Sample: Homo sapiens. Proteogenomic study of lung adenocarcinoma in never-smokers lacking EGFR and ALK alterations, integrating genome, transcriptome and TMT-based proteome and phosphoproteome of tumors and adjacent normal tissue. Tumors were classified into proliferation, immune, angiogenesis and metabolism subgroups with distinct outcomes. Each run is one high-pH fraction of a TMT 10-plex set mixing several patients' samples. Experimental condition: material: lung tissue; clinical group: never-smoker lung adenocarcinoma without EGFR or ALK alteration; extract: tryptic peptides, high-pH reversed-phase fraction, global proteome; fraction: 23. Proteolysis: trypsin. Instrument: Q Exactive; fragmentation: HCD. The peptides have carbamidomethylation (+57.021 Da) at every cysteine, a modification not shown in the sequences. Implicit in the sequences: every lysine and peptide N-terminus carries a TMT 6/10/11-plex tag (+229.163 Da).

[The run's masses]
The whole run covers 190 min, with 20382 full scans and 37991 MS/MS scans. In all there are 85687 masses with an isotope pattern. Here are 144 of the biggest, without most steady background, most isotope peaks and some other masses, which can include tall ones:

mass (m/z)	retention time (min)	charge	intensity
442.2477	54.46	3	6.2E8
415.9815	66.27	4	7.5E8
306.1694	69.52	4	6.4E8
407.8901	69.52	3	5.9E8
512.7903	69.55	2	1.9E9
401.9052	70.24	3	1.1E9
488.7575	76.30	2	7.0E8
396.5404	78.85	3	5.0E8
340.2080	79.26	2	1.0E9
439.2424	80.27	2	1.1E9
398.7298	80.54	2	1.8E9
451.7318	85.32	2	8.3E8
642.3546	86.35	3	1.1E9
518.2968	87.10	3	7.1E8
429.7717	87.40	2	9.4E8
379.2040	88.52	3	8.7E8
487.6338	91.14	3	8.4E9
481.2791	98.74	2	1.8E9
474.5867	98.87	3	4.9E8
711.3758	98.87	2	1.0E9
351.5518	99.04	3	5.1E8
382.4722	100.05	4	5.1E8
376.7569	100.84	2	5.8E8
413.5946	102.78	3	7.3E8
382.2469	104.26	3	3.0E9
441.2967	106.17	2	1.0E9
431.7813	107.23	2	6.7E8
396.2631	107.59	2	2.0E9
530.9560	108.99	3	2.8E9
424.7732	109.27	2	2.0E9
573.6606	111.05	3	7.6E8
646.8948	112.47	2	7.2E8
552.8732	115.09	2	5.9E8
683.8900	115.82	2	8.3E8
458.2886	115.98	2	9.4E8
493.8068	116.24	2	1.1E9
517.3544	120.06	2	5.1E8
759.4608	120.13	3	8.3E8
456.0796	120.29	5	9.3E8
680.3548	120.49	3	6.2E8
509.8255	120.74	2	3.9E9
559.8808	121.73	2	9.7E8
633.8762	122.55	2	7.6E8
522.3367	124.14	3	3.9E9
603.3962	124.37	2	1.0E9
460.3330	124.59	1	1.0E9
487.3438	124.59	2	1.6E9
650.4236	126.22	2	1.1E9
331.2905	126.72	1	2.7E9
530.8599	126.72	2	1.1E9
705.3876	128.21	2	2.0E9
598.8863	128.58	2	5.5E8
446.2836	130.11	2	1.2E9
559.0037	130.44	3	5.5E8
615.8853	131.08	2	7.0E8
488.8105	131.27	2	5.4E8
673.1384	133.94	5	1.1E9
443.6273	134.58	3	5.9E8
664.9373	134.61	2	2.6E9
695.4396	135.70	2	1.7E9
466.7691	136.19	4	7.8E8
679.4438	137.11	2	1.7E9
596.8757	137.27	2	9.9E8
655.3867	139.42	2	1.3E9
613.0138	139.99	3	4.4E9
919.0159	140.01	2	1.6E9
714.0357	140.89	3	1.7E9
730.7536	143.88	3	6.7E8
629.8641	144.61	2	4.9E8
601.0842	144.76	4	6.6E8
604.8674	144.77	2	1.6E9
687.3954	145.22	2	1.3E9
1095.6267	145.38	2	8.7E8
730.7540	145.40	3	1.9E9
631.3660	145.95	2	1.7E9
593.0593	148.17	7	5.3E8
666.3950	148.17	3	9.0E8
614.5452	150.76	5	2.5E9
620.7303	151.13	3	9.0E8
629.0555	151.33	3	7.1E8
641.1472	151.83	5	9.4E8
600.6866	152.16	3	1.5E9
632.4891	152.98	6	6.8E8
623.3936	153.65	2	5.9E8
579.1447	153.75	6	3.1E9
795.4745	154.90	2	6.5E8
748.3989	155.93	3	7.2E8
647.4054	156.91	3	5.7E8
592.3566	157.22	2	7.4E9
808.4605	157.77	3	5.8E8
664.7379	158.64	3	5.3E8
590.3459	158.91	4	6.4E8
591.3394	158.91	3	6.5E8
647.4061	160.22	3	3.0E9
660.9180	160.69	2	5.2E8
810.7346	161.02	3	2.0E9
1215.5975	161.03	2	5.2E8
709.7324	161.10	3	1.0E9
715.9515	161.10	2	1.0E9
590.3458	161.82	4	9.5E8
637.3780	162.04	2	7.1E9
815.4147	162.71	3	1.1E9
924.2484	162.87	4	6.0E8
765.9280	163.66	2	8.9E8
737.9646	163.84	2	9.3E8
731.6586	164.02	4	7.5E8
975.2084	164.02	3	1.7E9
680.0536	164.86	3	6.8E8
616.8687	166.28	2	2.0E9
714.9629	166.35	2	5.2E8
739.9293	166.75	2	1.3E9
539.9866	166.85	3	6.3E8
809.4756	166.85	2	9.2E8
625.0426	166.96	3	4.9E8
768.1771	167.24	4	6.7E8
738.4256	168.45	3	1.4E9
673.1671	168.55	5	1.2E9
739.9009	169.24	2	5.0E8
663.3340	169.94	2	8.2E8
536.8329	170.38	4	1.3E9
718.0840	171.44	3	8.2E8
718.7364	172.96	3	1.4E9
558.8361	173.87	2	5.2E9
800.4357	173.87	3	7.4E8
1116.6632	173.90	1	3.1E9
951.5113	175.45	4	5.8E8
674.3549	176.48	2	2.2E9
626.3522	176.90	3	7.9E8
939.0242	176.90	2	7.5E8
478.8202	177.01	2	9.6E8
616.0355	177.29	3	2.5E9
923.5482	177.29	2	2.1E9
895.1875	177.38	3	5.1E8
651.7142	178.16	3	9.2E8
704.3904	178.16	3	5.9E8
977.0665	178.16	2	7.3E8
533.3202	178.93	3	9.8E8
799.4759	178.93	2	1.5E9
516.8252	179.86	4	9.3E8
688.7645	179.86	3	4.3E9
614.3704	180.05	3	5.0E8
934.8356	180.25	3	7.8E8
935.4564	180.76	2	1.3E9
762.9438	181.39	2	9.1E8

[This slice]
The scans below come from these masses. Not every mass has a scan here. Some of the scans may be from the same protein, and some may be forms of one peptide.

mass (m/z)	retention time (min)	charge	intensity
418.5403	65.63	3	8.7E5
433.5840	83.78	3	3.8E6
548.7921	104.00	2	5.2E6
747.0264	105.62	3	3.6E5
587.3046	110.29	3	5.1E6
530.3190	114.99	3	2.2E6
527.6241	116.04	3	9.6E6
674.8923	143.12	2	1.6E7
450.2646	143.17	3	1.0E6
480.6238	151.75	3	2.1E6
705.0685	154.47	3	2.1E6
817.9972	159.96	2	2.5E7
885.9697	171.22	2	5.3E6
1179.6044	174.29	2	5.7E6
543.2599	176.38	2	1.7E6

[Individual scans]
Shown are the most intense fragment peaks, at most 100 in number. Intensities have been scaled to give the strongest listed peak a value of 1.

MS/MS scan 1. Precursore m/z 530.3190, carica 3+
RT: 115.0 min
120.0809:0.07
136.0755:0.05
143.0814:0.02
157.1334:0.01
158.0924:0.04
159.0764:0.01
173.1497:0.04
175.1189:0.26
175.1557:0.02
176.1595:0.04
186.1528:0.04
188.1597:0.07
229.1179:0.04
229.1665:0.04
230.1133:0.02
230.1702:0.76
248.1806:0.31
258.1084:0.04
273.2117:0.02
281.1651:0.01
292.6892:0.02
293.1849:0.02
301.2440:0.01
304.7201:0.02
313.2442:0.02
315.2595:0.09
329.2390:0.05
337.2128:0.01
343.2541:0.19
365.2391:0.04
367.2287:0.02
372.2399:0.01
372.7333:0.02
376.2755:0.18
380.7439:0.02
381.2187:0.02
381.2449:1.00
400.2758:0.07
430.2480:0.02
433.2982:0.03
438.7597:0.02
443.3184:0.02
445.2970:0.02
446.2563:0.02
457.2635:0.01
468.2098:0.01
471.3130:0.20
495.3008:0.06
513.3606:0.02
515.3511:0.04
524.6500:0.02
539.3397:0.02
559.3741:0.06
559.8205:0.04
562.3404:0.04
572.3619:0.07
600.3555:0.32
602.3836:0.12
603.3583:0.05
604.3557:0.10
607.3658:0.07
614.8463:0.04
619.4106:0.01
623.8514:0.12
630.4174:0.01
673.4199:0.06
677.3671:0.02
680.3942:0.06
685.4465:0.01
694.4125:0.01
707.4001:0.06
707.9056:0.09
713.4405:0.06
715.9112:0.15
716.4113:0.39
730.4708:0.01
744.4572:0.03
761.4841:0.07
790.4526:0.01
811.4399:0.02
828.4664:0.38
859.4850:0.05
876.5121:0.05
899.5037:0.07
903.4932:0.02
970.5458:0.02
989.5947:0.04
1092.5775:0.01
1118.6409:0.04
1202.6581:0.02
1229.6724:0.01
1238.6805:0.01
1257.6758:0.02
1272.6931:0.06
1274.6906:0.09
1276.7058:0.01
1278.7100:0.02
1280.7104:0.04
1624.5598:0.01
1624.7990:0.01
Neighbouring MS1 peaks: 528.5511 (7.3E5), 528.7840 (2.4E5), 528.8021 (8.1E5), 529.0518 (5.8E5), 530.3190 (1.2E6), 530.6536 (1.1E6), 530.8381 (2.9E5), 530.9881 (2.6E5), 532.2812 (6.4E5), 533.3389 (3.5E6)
Call: AGIEIN(deam)RQTK - very likely
From: Caskin-2 (CASKIN2, Q8WXE0)
Fragment matches: 381.2449 [y4²⁺], 230.1702 [intact tag], 828.4664 [b6], 600.3555 [b4], 471.3130 [b3], 376.2755 [y1], 572.3619 [a4], 761.4841 [y4], 713.4405 [b5], 495.3008 [y6²⁺], 876.5121 [y5], 859.4850 [y5-NH3], 1118.6409 [y7], 559.8205 [y7²⁺], 989.5947 [y6], 744.4572 [y4-NH3], 430.2480 [y5-NH3²⁺], 811.4399 [b6-NH3], 443.3184 [a3], 273.2117 [a1], 372.7333 [y4-NH3²⁺], 438.7597 [y5²⁺], 685.4465 [a5], 372.2399 [y4-H2O²⁺]

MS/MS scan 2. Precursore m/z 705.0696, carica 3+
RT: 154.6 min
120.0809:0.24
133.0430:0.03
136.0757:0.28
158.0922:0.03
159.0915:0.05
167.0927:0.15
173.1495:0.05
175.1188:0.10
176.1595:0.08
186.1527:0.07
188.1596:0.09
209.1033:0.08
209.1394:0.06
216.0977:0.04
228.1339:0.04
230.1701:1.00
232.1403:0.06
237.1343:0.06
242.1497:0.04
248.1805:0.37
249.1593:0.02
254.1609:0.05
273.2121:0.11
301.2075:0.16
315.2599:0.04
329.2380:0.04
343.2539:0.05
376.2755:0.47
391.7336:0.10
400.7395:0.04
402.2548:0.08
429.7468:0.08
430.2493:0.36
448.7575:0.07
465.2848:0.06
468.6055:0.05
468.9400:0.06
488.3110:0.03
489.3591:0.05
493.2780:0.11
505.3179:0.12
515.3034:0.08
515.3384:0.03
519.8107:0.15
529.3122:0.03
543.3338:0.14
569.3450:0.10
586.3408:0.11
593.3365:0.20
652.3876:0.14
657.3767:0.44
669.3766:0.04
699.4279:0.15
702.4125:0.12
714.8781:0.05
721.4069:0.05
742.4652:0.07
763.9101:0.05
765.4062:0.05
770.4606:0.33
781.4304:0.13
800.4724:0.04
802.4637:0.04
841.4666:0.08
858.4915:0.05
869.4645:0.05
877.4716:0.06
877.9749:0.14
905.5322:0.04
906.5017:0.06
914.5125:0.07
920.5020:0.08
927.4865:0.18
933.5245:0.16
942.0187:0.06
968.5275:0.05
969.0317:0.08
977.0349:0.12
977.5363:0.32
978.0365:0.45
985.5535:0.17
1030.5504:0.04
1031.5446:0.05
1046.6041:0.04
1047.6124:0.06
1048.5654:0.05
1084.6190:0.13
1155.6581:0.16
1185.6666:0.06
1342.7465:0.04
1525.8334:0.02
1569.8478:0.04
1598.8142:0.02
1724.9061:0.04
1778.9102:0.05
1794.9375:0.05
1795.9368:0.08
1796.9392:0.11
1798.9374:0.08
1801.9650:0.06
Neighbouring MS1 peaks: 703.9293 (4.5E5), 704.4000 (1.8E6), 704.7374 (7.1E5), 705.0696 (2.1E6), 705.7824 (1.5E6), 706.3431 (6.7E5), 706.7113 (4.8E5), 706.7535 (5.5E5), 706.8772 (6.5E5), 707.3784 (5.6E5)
Call: AEINLYLQREFEK via the M+2 peak - near certain
From: Peptidyl-prolyl cis-trans isomerase FKBP7 (FKBP7, Q9Y680)
Fragment matches: 230.1701 [intact tag], 376.2755 [y1], 657.3767 [b4], 430.2493 [b2], 770.4606 [b5], 136.0757 [imm(Y)], 120.0809 [imm(F)], 933.5245 [b6], 301.2075 [b1], 543.3338 [b3], 652.3876 [y3], 781.4304 [y4], 505.3179 [y2], 273.2121 [a1], 402.2548 [a2], 920.5020 [y5-NH3], 742.4652 [a5], 1047.6124 [b7 isotope], 721.4069 [b10-H2O²⁺], 1048.5654 [y6-NH3], 905.5322 [a6], 1046.6041 [b7], 515.3384 [a3]

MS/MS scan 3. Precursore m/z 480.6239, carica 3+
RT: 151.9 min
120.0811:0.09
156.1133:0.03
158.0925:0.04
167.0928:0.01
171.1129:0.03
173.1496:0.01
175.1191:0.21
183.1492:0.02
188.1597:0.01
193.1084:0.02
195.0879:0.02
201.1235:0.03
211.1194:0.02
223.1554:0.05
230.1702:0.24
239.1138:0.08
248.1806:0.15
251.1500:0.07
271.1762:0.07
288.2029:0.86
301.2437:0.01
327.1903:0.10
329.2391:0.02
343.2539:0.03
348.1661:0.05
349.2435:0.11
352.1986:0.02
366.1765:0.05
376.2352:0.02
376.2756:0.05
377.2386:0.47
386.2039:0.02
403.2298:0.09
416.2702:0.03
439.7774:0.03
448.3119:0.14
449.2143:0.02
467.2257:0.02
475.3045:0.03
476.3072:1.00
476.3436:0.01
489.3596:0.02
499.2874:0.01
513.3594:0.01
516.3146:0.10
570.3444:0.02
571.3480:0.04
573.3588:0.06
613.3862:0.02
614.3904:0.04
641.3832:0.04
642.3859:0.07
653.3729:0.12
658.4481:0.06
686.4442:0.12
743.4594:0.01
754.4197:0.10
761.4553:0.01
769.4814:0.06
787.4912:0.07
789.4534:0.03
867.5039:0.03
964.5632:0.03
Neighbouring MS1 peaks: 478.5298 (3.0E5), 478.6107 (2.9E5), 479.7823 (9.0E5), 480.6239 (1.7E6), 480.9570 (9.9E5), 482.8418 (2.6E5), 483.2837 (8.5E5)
Call: FVPLTHLDLR - near certain
From: SLIT and NTRK-like protein 6 (SLITRK6, Q9H5Y7) (or a close relative)
Fragment matches: 476.3072 [b2], 288.2029 [y2], 377.2386 [b1], 230.1702 [intact tag], 175.1191 [y1], 448.3119 [a2], 653.3729 [y5], 686.4442 [b4], 349.2435 [a1], 516.3146 [y4], 754.4197 [y6], 327.1903 [y5²⁺], 120.0811 [imm(F)], 403.2298 [y3], 239.1138 [internal TH], 271.1762 [y2-NH3], 787.4912 [b5], 251.1500 [internal HL], 658.4481 [a4], 769.4814 [b5-H2O], 573.3588 [b3], 223.1554 [internal HL-CO], 366.1765 [internal HLD], 158.0925 [y1-NH3], 964.5632 [y8], 867.5039 [y7], 352.1986 [internal LTH], 467.2257 [internal THLD], 386.2039 [y3-NH3], 211.1194 [internal TH-CO], 499.2874 [y4-NH3]

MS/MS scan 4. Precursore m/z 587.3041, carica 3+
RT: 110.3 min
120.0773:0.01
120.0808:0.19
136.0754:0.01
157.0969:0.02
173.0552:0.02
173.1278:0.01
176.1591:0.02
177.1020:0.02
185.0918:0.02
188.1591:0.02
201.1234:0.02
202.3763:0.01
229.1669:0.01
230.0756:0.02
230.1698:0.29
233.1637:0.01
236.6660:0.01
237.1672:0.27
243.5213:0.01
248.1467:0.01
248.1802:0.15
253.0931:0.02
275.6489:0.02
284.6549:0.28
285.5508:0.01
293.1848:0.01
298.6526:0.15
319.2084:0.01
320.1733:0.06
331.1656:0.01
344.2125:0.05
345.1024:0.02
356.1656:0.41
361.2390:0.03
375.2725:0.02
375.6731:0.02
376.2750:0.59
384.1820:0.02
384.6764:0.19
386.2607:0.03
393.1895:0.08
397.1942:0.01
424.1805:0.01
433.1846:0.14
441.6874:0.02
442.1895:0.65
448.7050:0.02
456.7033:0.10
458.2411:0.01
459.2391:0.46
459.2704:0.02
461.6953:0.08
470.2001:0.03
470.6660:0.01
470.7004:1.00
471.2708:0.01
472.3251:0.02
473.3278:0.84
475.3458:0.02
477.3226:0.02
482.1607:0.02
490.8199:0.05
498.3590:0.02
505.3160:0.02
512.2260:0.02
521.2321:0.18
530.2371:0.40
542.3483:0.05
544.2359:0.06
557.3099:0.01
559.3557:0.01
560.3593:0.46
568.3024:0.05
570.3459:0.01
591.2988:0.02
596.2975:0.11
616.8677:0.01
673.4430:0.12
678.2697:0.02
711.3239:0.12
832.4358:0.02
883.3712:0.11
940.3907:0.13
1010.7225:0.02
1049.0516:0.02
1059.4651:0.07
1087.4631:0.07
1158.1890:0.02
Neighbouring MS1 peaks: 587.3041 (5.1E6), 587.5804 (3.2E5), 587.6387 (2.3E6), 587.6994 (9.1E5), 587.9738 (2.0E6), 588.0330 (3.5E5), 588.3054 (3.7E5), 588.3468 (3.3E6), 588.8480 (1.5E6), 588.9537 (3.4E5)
Call: NDHDGDGFISPK - near certain
From: Peptidyl-prolyl cis-trans isomerase FKBP7 (FKBP7, Q9Y680)
Fragment matches: 470.7004 [b7²⁺], 473.3278 [y2], 442.1895 [b6²⁺], 376.2750 [y1], 459.2391 [b2], 560.3593 [y3], 356.1656 [b4²⁺], 230.1698 [intact tag], 237.1672 [y2²⁺], 384.6764 [b5²⁺], 120.0808 [imm(F)], 298.6526 [b3²⁺], 433.1846 [b6-H2O²⁺], 940.3907 [b7], 711.3239 [b4], 673.4430 [y4], 596.2975 [b3], 883.3712 [b6], 461.6953 [b7-H2O²⁺], 1087.4631 [b8], 1059.4651 [a8], 544.2359 [b8²⁺], 542.3483 [y3-H2O], 344.2125 [b1], 568.3024 [a3], 173.0552 [internal DG], 185.0918 [internal SP], 253.0931 [internal DH], 157.0969 [internal SP-CO], 345.1024 [internal DGDG], 201.1234 [internal IS], 375.6731 [b5-H2O²⁺], 230.0756 [internal GDG], 173.1278 [internal IS-CO]

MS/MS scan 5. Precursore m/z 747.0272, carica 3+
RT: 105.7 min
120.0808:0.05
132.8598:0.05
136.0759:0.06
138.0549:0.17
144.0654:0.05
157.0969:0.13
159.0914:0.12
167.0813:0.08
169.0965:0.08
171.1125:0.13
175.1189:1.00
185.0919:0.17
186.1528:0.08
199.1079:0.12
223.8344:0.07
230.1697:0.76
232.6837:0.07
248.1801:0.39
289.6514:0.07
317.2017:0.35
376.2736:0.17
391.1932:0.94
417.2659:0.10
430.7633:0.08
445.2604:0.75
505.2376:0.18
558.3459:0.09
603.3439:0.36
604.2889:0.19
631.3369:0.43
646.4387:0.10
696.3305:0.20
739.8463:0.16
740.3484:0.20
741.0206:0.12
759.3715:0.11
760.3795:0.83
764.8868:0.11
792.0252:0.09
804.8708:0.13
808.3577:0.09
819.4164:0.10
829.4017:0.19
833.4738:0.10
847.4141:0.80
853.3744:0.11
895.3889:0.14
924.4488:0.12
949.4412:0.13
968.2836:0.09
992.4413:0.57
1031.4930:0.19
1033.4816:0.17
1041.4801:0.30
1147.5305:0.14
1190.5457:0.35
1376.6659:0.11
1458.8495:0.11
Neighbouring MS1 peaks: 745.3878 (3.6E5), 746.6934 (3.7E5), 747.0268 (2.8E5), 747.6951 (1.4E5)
Call: SQWESPSPTPSYRDSER via the M+1 peak - near certain
From: Pre-mRNA-splicing factor ATP-dependent RNA helicase PRP16 (DHX38, Q92620)
Fragment matches: 175.1189 [y1], 391.1932 [y3], 760.3795 [b4], 847.4141 [b5], 230.1697 [intact tag], 445.2604 [b2], 992.4413 [y8-NH3], 631.3369 [b3], 603.3439 [a3], 317.2017 [b1], 1190.5457 [y10-NH3], 696.3305 [y12²⁺], 740.3484 [y13²⁺ isotope], 1031.4930 [b7], 604.2889 [y10²⁺], 829.4017 [b5-H2O], 505.2376 [y8²⁺], 185.0919 [internal SP], 739.8463 [y13²⁺], 895.3889 [y7-NH3], 171.1125 [internal PT-CO], 157.0969 [internal SP-CO], 199.1079 [internal PT], 924.4488 [b14²⁺], 741.0206 [prec-NH3³⁺], 159.0914 [imm(W)], 417.2659 [a2], 819.4164 [a5], 808.3577 [y6-NH3], 167.0813 [internal SP-H2O], 136.0759 [imm(Y)]

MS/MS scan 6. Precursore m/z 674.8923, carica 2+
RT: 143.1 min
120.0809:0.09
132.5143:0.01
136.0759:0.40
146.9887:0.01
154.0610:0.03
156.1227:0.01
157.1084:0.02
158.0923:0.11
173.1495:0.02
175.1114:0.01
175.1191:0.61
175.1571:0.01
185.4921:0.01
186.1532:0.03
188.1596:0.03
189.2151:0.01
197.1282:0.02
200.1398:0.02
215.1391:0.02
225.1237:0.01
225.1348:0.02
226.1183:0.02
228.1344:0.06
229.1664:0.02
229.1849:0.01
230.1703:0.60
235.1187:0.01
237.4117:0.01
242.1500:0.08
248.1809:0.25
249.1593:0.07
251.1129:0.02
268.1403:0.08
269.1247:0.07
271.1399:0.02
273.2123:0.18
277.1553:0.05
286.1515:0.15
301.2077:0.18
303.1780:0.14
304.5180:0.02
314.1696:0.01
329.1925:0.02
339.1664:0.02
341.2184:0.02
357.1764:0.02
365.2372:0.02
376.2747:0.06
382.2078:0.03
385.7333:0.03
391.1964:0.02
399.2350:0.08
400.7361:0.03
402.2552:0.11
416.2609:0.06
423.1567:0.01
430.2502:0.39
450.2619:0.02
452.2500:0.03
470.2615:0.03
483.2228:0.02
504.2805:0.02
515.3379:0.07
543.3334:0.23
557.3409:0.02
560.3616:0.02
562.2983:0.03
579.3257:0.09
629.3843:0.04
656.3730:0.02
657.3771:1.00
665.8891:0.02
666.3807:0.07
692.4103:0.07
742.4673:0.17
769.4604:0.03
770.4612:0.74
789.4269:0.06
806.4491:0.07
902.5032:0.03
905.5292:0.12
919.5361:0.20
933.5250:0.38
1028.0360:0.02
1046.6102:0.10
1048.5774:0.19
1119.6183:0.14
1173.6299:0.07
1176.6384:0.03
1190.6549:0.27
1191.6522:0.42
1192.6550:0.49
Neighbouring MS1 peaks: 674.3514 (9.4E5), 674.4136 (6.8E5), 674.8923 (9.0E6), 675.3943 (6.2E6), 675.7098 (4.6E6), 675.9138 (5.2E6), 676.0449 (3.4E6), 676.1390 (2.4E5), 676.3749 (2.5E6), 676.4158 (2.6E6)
Call: AEINLYLQR - near certain
From: Peptidyl-prolyl cis-trans isomerase FKBP7 (FKBP7, Q9Y680)
Fragment matches: 657.3771 [b4], 770.4612 [b5], 175.1191 [y1], 230.1703 [intact tag], 136.0759 [imm(Y)], 430.2502 [b2], 933.5250 [b6], 543.3334 [b3], 919.5361 [y7], 1048.5774 [y8], 273.2123 [a1], 301.2077 [b1], 742.4673 [a5], 286.1515 [y2-NH3], 303.1780 [y2], 905.5292 [a6], 158.0923 [y1-NH3], 402.2552 [a2], 1046.6102 [b7], 579.3257 [y4], 399.2350 [y3-NH3], 242.1500 [internal LQ], 666.3807 [prec-NH3²⁺], 806.4491 [y6], 692.4103 [y5], 515.3379 [a3], 249.1593 [internal LY-CO], 228.1344 [internal IN], 416.2609 [y3], 789.4269 [y6-NH3], 277.1553 [internal LY], 629.3843 [a4], 470.2615 [internal EINL], 902.5032 [y7-NH3], 562.2983 [y4-NH3], 391.1964 [internal NLY], 339.1664 [internal EIN-H2O], 504.2805 [internal INLY], 200.1398 [internal IN-CO], 157.1084 [y1-H2O], 665.8891 [prec-H2O²⁺], 341.2184 [internal INL], 357.1764 [internal EIN]

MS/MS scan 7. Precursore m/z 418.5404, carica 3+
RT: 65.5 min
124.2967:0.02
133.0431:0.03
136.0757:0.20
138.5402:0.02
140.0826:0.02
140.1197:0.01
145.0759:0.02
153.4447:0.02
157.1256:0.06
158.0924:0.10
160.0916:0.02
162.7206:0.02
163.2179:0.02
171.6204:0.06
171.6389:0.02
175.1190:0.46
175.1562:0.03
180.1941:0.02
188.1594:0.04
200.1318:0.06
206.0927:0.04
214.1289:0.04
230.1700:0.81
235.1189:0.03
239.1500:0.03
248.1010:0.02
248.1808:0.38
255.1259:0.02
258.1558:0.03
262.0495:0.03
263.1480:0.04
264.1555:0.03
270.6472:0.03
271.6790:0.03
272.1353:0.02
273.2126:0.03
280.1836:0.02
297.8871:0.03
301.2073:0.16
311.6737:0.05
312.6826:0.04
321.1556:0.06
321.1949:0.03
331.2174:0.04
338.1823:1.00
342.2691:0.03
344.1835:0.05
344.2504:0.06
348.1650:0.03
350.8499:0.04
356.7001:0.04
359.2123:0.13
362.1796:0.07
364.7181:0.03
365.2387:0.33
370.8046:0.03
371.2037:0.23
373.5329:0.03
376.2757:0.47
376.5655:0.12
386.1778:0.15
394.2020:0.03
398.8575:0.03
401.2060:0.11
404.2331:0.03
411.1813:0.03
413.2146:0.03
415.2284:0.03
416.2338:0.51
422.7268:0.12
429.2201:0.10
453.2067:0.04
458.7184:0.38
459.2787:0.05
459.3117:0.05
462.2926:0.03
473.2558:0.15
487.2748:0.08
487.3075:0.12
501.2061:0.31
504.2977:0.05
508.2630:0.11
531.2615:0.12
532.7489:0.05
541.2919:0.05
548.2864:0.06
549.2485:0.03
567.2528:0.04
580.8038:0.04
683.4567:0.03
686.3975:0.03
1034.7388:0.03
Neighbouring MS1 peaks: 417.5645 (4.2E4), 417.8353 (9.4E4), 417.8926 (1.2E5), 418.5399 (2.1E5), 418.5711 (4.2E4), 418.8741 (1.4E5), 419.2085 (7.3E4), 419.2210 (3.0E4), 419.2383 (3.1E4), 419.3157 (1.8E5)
Call: ADDRNDYR - near certain
From: F-BAR and double SH3 domains protein 2 (FCHSD2, O94868)
Fragment matches: 338.1823 [y2], 230.1700 [intact tag], 416.2338 [b2], 175.1190 [y1], 458.7184 [b6²⁺], 501.2061 [internal DDRN], 136.0757 [imm(Y)], 301.2073 [b1], 386.1778 [internal DRN], 531.2615 [b3], 401.2060 [b5²⁺], 158.0924 [y1-NH3], 362.1796 [y5²⁺], 321.1556 [y2-NH3], 344.1835 [b4²⁺], 453.2067 [y3], 567.2528 [y4], 273.2126 [a1], 411.1813 [y6-NH3²⁺]

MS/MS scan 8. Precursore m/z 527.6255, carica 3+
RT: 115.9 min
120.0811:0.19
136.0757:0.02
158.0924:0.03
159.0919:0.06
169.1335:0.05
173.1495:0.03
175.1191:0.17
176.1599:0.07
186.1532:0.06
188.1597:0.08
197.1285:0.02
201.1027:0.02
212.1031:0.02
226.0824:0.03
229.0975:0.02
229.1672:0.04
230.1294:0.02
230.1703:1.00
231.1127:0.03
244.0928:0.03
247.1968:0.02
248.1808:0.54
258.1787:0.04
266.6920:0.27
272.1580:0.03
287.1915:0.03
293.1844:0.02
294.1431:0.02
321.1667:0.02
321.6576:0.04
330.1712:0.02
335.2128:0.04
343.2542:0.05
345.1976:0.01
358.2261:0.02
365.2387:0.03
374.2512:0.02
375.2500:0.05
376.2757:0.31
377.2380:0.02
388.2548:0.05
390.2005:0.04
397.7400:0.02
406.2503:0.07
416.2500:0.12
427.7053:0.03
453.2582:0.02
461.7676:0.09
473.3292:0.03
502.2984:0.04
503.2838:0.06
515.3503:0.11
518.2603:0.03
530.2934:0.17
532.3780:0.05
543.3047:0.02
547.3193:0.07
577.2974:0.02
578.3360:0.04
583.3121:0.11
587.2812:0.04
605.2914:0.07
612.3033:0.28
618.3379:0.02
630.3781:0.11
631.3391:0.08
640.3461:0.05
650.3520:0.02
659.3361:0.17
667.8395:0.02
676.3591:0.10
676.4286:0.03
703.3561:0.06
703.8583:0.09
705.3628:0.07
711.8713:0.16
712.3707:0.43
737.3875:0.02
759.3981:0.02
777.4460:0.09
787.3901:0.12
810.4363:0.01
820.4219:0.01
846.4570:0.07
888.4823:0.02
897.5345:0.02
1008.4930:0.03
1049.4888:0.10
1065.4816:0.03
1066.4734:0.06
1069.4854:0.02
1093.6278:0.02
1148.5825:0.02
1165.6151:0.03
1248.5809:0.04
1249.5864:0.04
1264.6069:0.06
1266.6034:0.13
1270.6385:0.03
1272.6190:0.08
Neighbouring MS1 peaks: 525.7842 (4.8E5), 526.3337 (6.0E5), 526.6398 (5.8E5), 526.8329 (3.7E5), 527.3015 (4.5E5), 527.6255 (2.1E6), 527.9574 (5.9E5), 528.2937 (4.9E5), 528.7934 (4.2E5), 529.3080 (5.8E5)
Call: WNEQFDRK - near certain
From: Serpin B8 (SERPINB8, P50452)
Fragment matches: 230.1703 [intact tag], 376.2757 [y1], 266.6920 [y2²⁺], 120.0811 [imm(F)], 530.2934 [b2], 659.3361 [b3], 787.3901 [b4], 416.2500 [b1], 630.3781 [y3-NH3], 583.3121 [y7²⁺], 515.3503 [y2-NH3], 1049.4888 [b6], 777.4460 [y4-NH3], 461.7676 [y5²⁺], 631.3391 [a3], 159.0919 [imm(W)], 388.2548 [a1], 532.3780 [y2], 502.2984 [a2], 258.1787 [y2-NH3²⁺], 1165.6151 [y7], 453.2582 [y5-NH3²⁺], 397.7400 [y4²⁺], 1148.5825 [y7-NH3], 759.3981 [a4]

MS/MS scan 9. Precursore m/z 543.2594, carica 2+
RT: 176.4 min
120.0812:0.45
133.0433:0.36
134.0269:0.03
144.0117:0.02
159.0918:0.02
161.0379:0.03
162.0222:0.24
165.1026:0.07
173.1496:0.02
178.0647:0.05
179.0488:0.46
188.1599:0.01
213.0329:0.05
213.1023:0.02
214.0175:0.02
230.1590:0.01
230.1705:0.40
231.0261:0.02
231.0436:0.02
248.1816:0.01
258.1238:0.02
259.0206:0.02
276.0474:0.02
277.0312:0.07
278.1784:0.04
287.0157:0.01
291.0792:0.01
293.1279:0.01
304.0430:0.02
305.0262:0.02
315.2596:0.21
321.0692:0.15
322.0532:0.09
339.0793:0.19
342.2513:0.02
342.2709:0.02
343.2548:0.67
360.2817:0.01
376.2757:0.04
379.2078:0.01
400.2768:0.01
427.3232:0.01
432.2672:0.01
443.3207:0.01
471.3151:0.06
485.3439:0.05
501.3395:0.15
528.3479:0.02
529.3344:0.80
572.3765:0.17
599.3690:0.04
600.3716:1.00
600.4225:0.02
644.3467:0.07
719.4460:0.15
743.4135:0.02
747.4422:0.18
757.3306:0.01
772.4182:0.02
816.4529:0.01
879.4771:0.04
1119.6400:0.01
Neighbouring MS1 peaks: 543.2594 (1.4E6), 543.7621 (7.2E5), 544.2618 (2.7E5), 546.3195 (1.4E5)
Call: not identified

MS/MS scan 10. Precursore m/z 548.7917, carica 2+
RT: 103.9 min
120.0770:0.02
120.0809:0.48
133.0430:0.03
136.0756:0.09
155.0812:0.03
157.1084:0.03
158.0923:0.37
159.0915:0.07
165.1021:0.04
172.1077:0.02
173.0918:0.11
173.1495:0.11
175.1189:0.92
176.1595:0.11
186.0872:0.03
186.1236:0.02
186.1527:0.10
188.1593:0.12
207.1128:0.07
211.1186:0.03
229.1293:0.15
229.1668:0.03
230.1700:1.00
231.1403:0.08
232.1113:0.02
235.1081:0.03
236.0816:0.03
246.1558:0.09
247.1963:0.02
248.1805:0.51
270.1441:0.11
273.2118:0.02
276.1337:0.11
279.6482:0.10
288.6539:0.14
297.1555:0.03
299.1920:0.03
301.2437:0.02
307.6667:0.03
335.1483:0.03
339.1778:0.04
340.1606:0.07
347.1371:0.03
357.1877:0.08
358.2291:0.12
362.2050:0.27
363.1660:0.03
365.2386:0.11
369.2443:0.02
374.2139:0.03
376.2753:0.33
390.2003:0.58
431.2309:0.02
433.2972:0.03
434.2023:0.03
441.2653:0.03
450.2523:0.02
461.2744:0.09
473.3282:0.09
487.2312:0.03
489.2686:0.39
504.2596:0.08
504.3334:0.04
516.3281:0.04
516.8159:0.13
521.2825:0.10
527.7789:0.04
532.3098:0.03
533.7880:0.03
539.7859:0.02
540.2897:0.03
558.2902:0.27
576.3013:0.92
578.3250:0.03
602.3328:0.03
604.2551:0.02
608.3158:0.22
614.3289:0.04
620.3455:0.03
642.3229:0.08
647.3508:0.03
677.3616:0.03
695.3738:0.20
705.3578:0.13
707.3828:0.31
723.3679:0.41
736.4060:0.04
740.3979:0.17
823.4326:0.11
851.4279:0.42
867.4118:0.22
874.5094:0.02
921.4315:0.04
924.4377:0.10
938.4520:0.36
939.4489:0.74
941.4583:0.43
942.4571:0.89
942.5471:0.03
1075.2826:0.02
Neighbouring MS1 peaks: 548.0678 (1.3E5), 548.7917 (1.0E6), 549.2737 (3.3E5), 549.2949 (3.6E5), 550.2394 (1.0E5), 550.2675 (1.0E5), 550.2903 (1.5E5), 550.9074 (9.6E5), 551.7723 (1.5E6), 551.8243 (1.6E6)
Call: CVSFQAR - near certain
From: Protein deacetylase HDAC6 (HDAC6, Q9UBN7)
Fragment matches: 230.1700 [intact tag], 576.3013 [b3], 175.1189 [y1], 390.2003 [b1], 120.0809 [imm(F)], 851.4279 [b5], 723.3679 [b4], 489.2686 [b2], 158.0923 [y1-NH3], 707.3828 [y6], 558.2902 [b3-H2O], 362.2050 [a1], 608.3158 [y5], 695.3738 [a4], 229.1293 [y2-NH3], 705.3578 [b4-H2O], 823.4326 [a5], 276.1337 [internal FQ], 521.2825 [y4], 461.2744 [a2], 246.1558 [y2], 357.1877 [y3-NH3], 504.2596 [y4-NH3], 207.1128 [internal SF-CO], 374.2139 [y3], 363.1660 [internal SFQ], 133.0430 [imm(C(cam))], 540.2897 [prec-H2O²⁺ isotope], 157.1084 [y1-H2O], 434.2023 [internal SFQA], 235.1081 [internal SF], 539.7859 [prec-H2O²⁺]

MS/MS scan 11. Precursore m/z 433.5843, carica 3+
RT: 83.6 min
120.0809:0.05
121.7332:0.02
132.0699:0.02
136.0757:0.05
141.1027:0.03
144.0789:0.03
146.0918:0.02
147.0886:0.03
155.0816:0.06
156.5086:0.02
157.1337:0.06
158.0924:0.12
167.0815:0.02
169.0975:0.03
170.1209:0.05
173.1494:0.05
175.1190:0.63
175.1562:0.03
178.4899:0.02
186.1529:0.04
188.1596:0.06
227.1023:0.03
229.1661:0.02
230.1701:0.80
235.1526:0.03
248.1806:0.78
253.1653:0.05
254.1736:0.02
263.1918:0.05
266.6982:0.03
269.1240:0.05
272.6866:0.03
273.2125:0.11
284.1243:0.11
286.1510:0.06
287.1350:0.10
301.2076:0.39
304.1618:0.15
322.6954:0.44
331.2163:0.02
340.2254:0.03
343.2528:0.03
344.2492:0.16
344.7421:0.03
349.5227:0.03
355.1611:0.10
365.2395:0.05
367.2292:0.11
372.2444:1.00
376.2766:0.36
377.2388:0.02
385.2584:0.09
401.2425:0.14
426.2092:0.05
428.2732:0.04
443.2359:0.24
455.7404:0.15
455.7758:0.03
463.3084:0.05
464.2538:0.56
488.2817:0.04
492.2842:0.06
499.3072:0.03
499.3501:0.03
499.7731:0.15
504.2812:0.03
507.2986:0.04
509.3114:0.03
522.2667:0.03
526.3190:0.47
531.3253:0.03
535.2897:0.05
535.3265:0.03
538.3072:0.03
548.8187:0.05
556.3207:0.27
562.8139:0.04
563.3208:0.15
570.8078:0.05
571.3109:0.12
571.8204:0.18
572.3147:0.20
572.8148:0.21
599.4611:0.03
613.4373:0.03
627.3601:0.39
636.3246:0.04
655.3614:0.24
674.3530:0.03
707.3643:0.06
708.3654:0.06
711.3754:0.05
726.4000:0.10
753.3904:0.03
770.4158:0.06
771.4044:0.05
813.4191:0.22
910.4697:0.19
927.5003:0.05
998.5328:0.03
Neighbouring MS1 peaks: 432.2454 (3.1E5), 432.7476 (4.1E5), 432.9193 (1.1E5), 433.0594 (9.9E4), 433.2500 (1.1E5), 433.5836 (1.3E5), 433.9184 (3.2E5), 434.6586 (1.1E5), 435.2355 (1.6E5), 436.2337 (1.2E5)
Call: AAPGEALRER - near certain
From: Leucine zipper protein 1 (LUZP1, Q86V48)
Fragment matches: 372.2444 [b2], 230.1701 [intact tag], 175.1190 [y1], 464.2538 [y8²⁺], 526.3190 [b4], 322.6954 [y5²⁺], 301.2076 [b1], 627.3601 [y5-NH3], 556.3207 [y4-NH3], 655.3614 [b5], 443.2359 [y3-NH3], 813.4191 [y7-NH3], 910.4697 [y8-NH3], 344.2492 [a2], 499.7731 [y9²⁺], 455.7404 [y8-NH3²⁺], 304.1618 [y2], 158.0924 [y1-NH3], 273.2125 [a1], 284.1243 [internal PGE], 355.1611 [internal APGE], 287.1350 [y2-NH3], 726.4000 [b6], 286.1510 [y2-H2O], 155.0816 [internal PG], 927.5003 [y8], 562.8139 [b9²⁺], 141.1027 [internal AP-CO], 998.5328 [y9], 169.0975 [internal AP]

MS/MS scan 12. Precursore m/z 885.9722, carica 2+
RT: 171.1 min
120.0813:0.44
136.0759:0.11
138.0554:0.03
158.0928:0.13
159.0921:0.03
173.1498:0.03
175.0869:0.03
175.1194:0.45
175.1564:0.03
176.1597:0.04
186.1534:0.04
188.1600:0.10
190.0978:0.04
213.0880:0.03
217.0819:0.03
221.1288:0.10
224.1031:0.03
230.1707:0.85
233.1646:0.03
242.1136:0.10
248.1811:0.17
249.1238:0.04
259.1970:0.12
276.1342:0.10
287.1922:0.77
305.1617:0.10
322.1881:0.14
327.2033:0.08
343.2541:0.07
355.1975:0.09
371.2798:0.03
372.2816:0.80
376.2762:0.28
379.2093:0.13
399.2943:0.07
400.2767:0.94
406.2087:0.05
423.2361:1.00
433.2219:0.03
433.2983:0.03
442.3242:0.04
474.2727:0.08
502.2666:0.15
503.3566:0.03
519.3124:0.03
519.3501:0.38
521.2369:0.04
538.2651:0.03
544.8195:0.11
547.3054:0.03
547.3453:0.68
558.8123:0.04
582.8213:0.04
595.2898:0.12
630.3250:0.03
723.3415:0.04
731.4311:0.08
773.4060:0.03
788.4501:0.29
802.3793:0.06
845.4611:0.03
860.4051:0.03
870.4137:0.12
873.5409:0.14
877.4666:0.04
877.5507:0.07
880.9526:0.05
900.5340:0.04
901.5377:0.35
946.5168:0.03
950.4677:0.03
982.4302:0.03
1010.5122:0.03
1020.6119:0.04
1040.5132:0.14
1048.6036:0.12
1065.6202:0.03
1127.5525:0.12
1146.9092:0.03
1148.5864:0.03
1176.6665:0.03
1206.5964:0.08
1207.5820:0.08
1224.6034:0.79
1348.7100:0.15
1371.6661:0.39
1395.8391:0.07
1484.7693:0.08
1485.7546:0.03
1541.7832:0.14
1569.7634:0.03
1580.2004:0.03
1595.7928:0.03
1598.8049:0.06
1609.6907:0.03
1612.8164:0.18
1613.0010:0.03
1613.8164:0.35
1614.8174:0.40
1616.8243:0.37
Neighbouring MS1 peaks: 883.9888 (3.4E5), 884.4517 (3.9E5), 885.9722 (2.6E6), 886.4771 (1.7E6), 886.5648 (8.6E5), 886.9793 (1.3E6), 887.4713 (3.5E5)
Call: GIFPSGLFQGDTFR - near certain
From: E3 ubiquitin-protein ligase CBL (CBL, P22681)
Fragment matches: 423.2361 [y3], 400.2767 [b2], 230.1707 [intact tag], 372.2816 [a2], 1224.6034 [y11], 287.1922 [b1], 547.3453 [b3], 175.1194 [y1], 120.0813 [imm(F)], 1371.6661 [y12], 519.3501 [a3], 901.5377 [b7], 788.4501 [b6], 1348.7100 [b11], 502.2666 [internal PSGLF], 322.1881 [y2], 873.5409 [a7], 1040.5132 [y9], 158.0928 [y1-NH3], 870.4137 [y7], 259.1970 [a1], 1127.5525 [y10], 595.2898 [y5], 1048.6036 [b8], 305.1617 [y2-NH3], 221.1288 [internal TF-CO], 276.1342 [internal FQ], 242.1136 [internal PSG], 355.1975 [internal PSGL], 1484.7693 [y13], 731.4311 [b5], 1206.5964 [y11-H2O], 1207.5820 [y11-NH3], 406.2087 [y3-NH3], 723.3415 [y6], 1020.6119 [a8], 521.2369 [y4-NH3], 249.1238 [internal TF], 877.4666 [prec-NH3²⁺], 1176.6665 [b9], 630.3250 [internal PSGLFQ], 224.1031 [internal PSG-H2O], 538.2651 [y4], 217.0819 [internal DT]

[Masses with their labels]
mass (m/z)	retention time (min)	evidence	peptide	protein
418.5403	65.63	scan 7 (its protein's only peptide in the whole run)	ADDRNDYR	FCHSD2 (rests on one peptide)
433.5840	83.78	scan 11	AAPGEALRER	LUZP1
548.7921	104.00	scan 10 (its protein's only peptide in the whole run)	CVSFQAR	HDAC6 (rests on one peptide)
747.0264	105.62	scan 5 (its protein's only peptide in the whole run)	SQWESPSPTPSYRDSER via the M+1 peak	DHX38 (rests on one peptide)
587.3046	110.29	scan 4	NDHDGDGFISPK	FKBP7
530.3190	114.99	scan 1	AGIEIN(deam)RQTK	CASKIN2
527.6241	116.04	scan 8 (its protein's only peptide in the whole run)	WNEQFDRK	SERPINB8 (rests on one peptide)
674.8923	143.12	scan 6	AEINLYLQR	FKBP7
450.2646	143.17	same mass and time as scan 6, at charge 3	AEINLYLQR	FKBP7
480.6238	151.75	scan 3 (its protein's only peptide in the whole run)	FVPLTHLDLR	SLITRK6 (or a close relative) (rests on one peptide)
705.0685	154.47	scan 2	AEINLYLQREFEK via the M+2 peak	FKBP7
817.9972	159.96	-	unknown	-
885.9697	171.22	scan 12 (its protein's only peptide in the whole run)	GIFPSGLFQGDTFR	CBL (rests on one peptide)
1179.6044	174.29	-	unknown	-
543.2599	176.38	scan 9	unknown	-

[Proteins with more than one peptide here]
- Scans 2, 4 and 6: 3 peptides of Peptidyl-prolyl cis-trans isomerase FKBP7 (FKBP7, Q9Y680). These scans cover residues 168-180 and 201-212 of its 222 residues.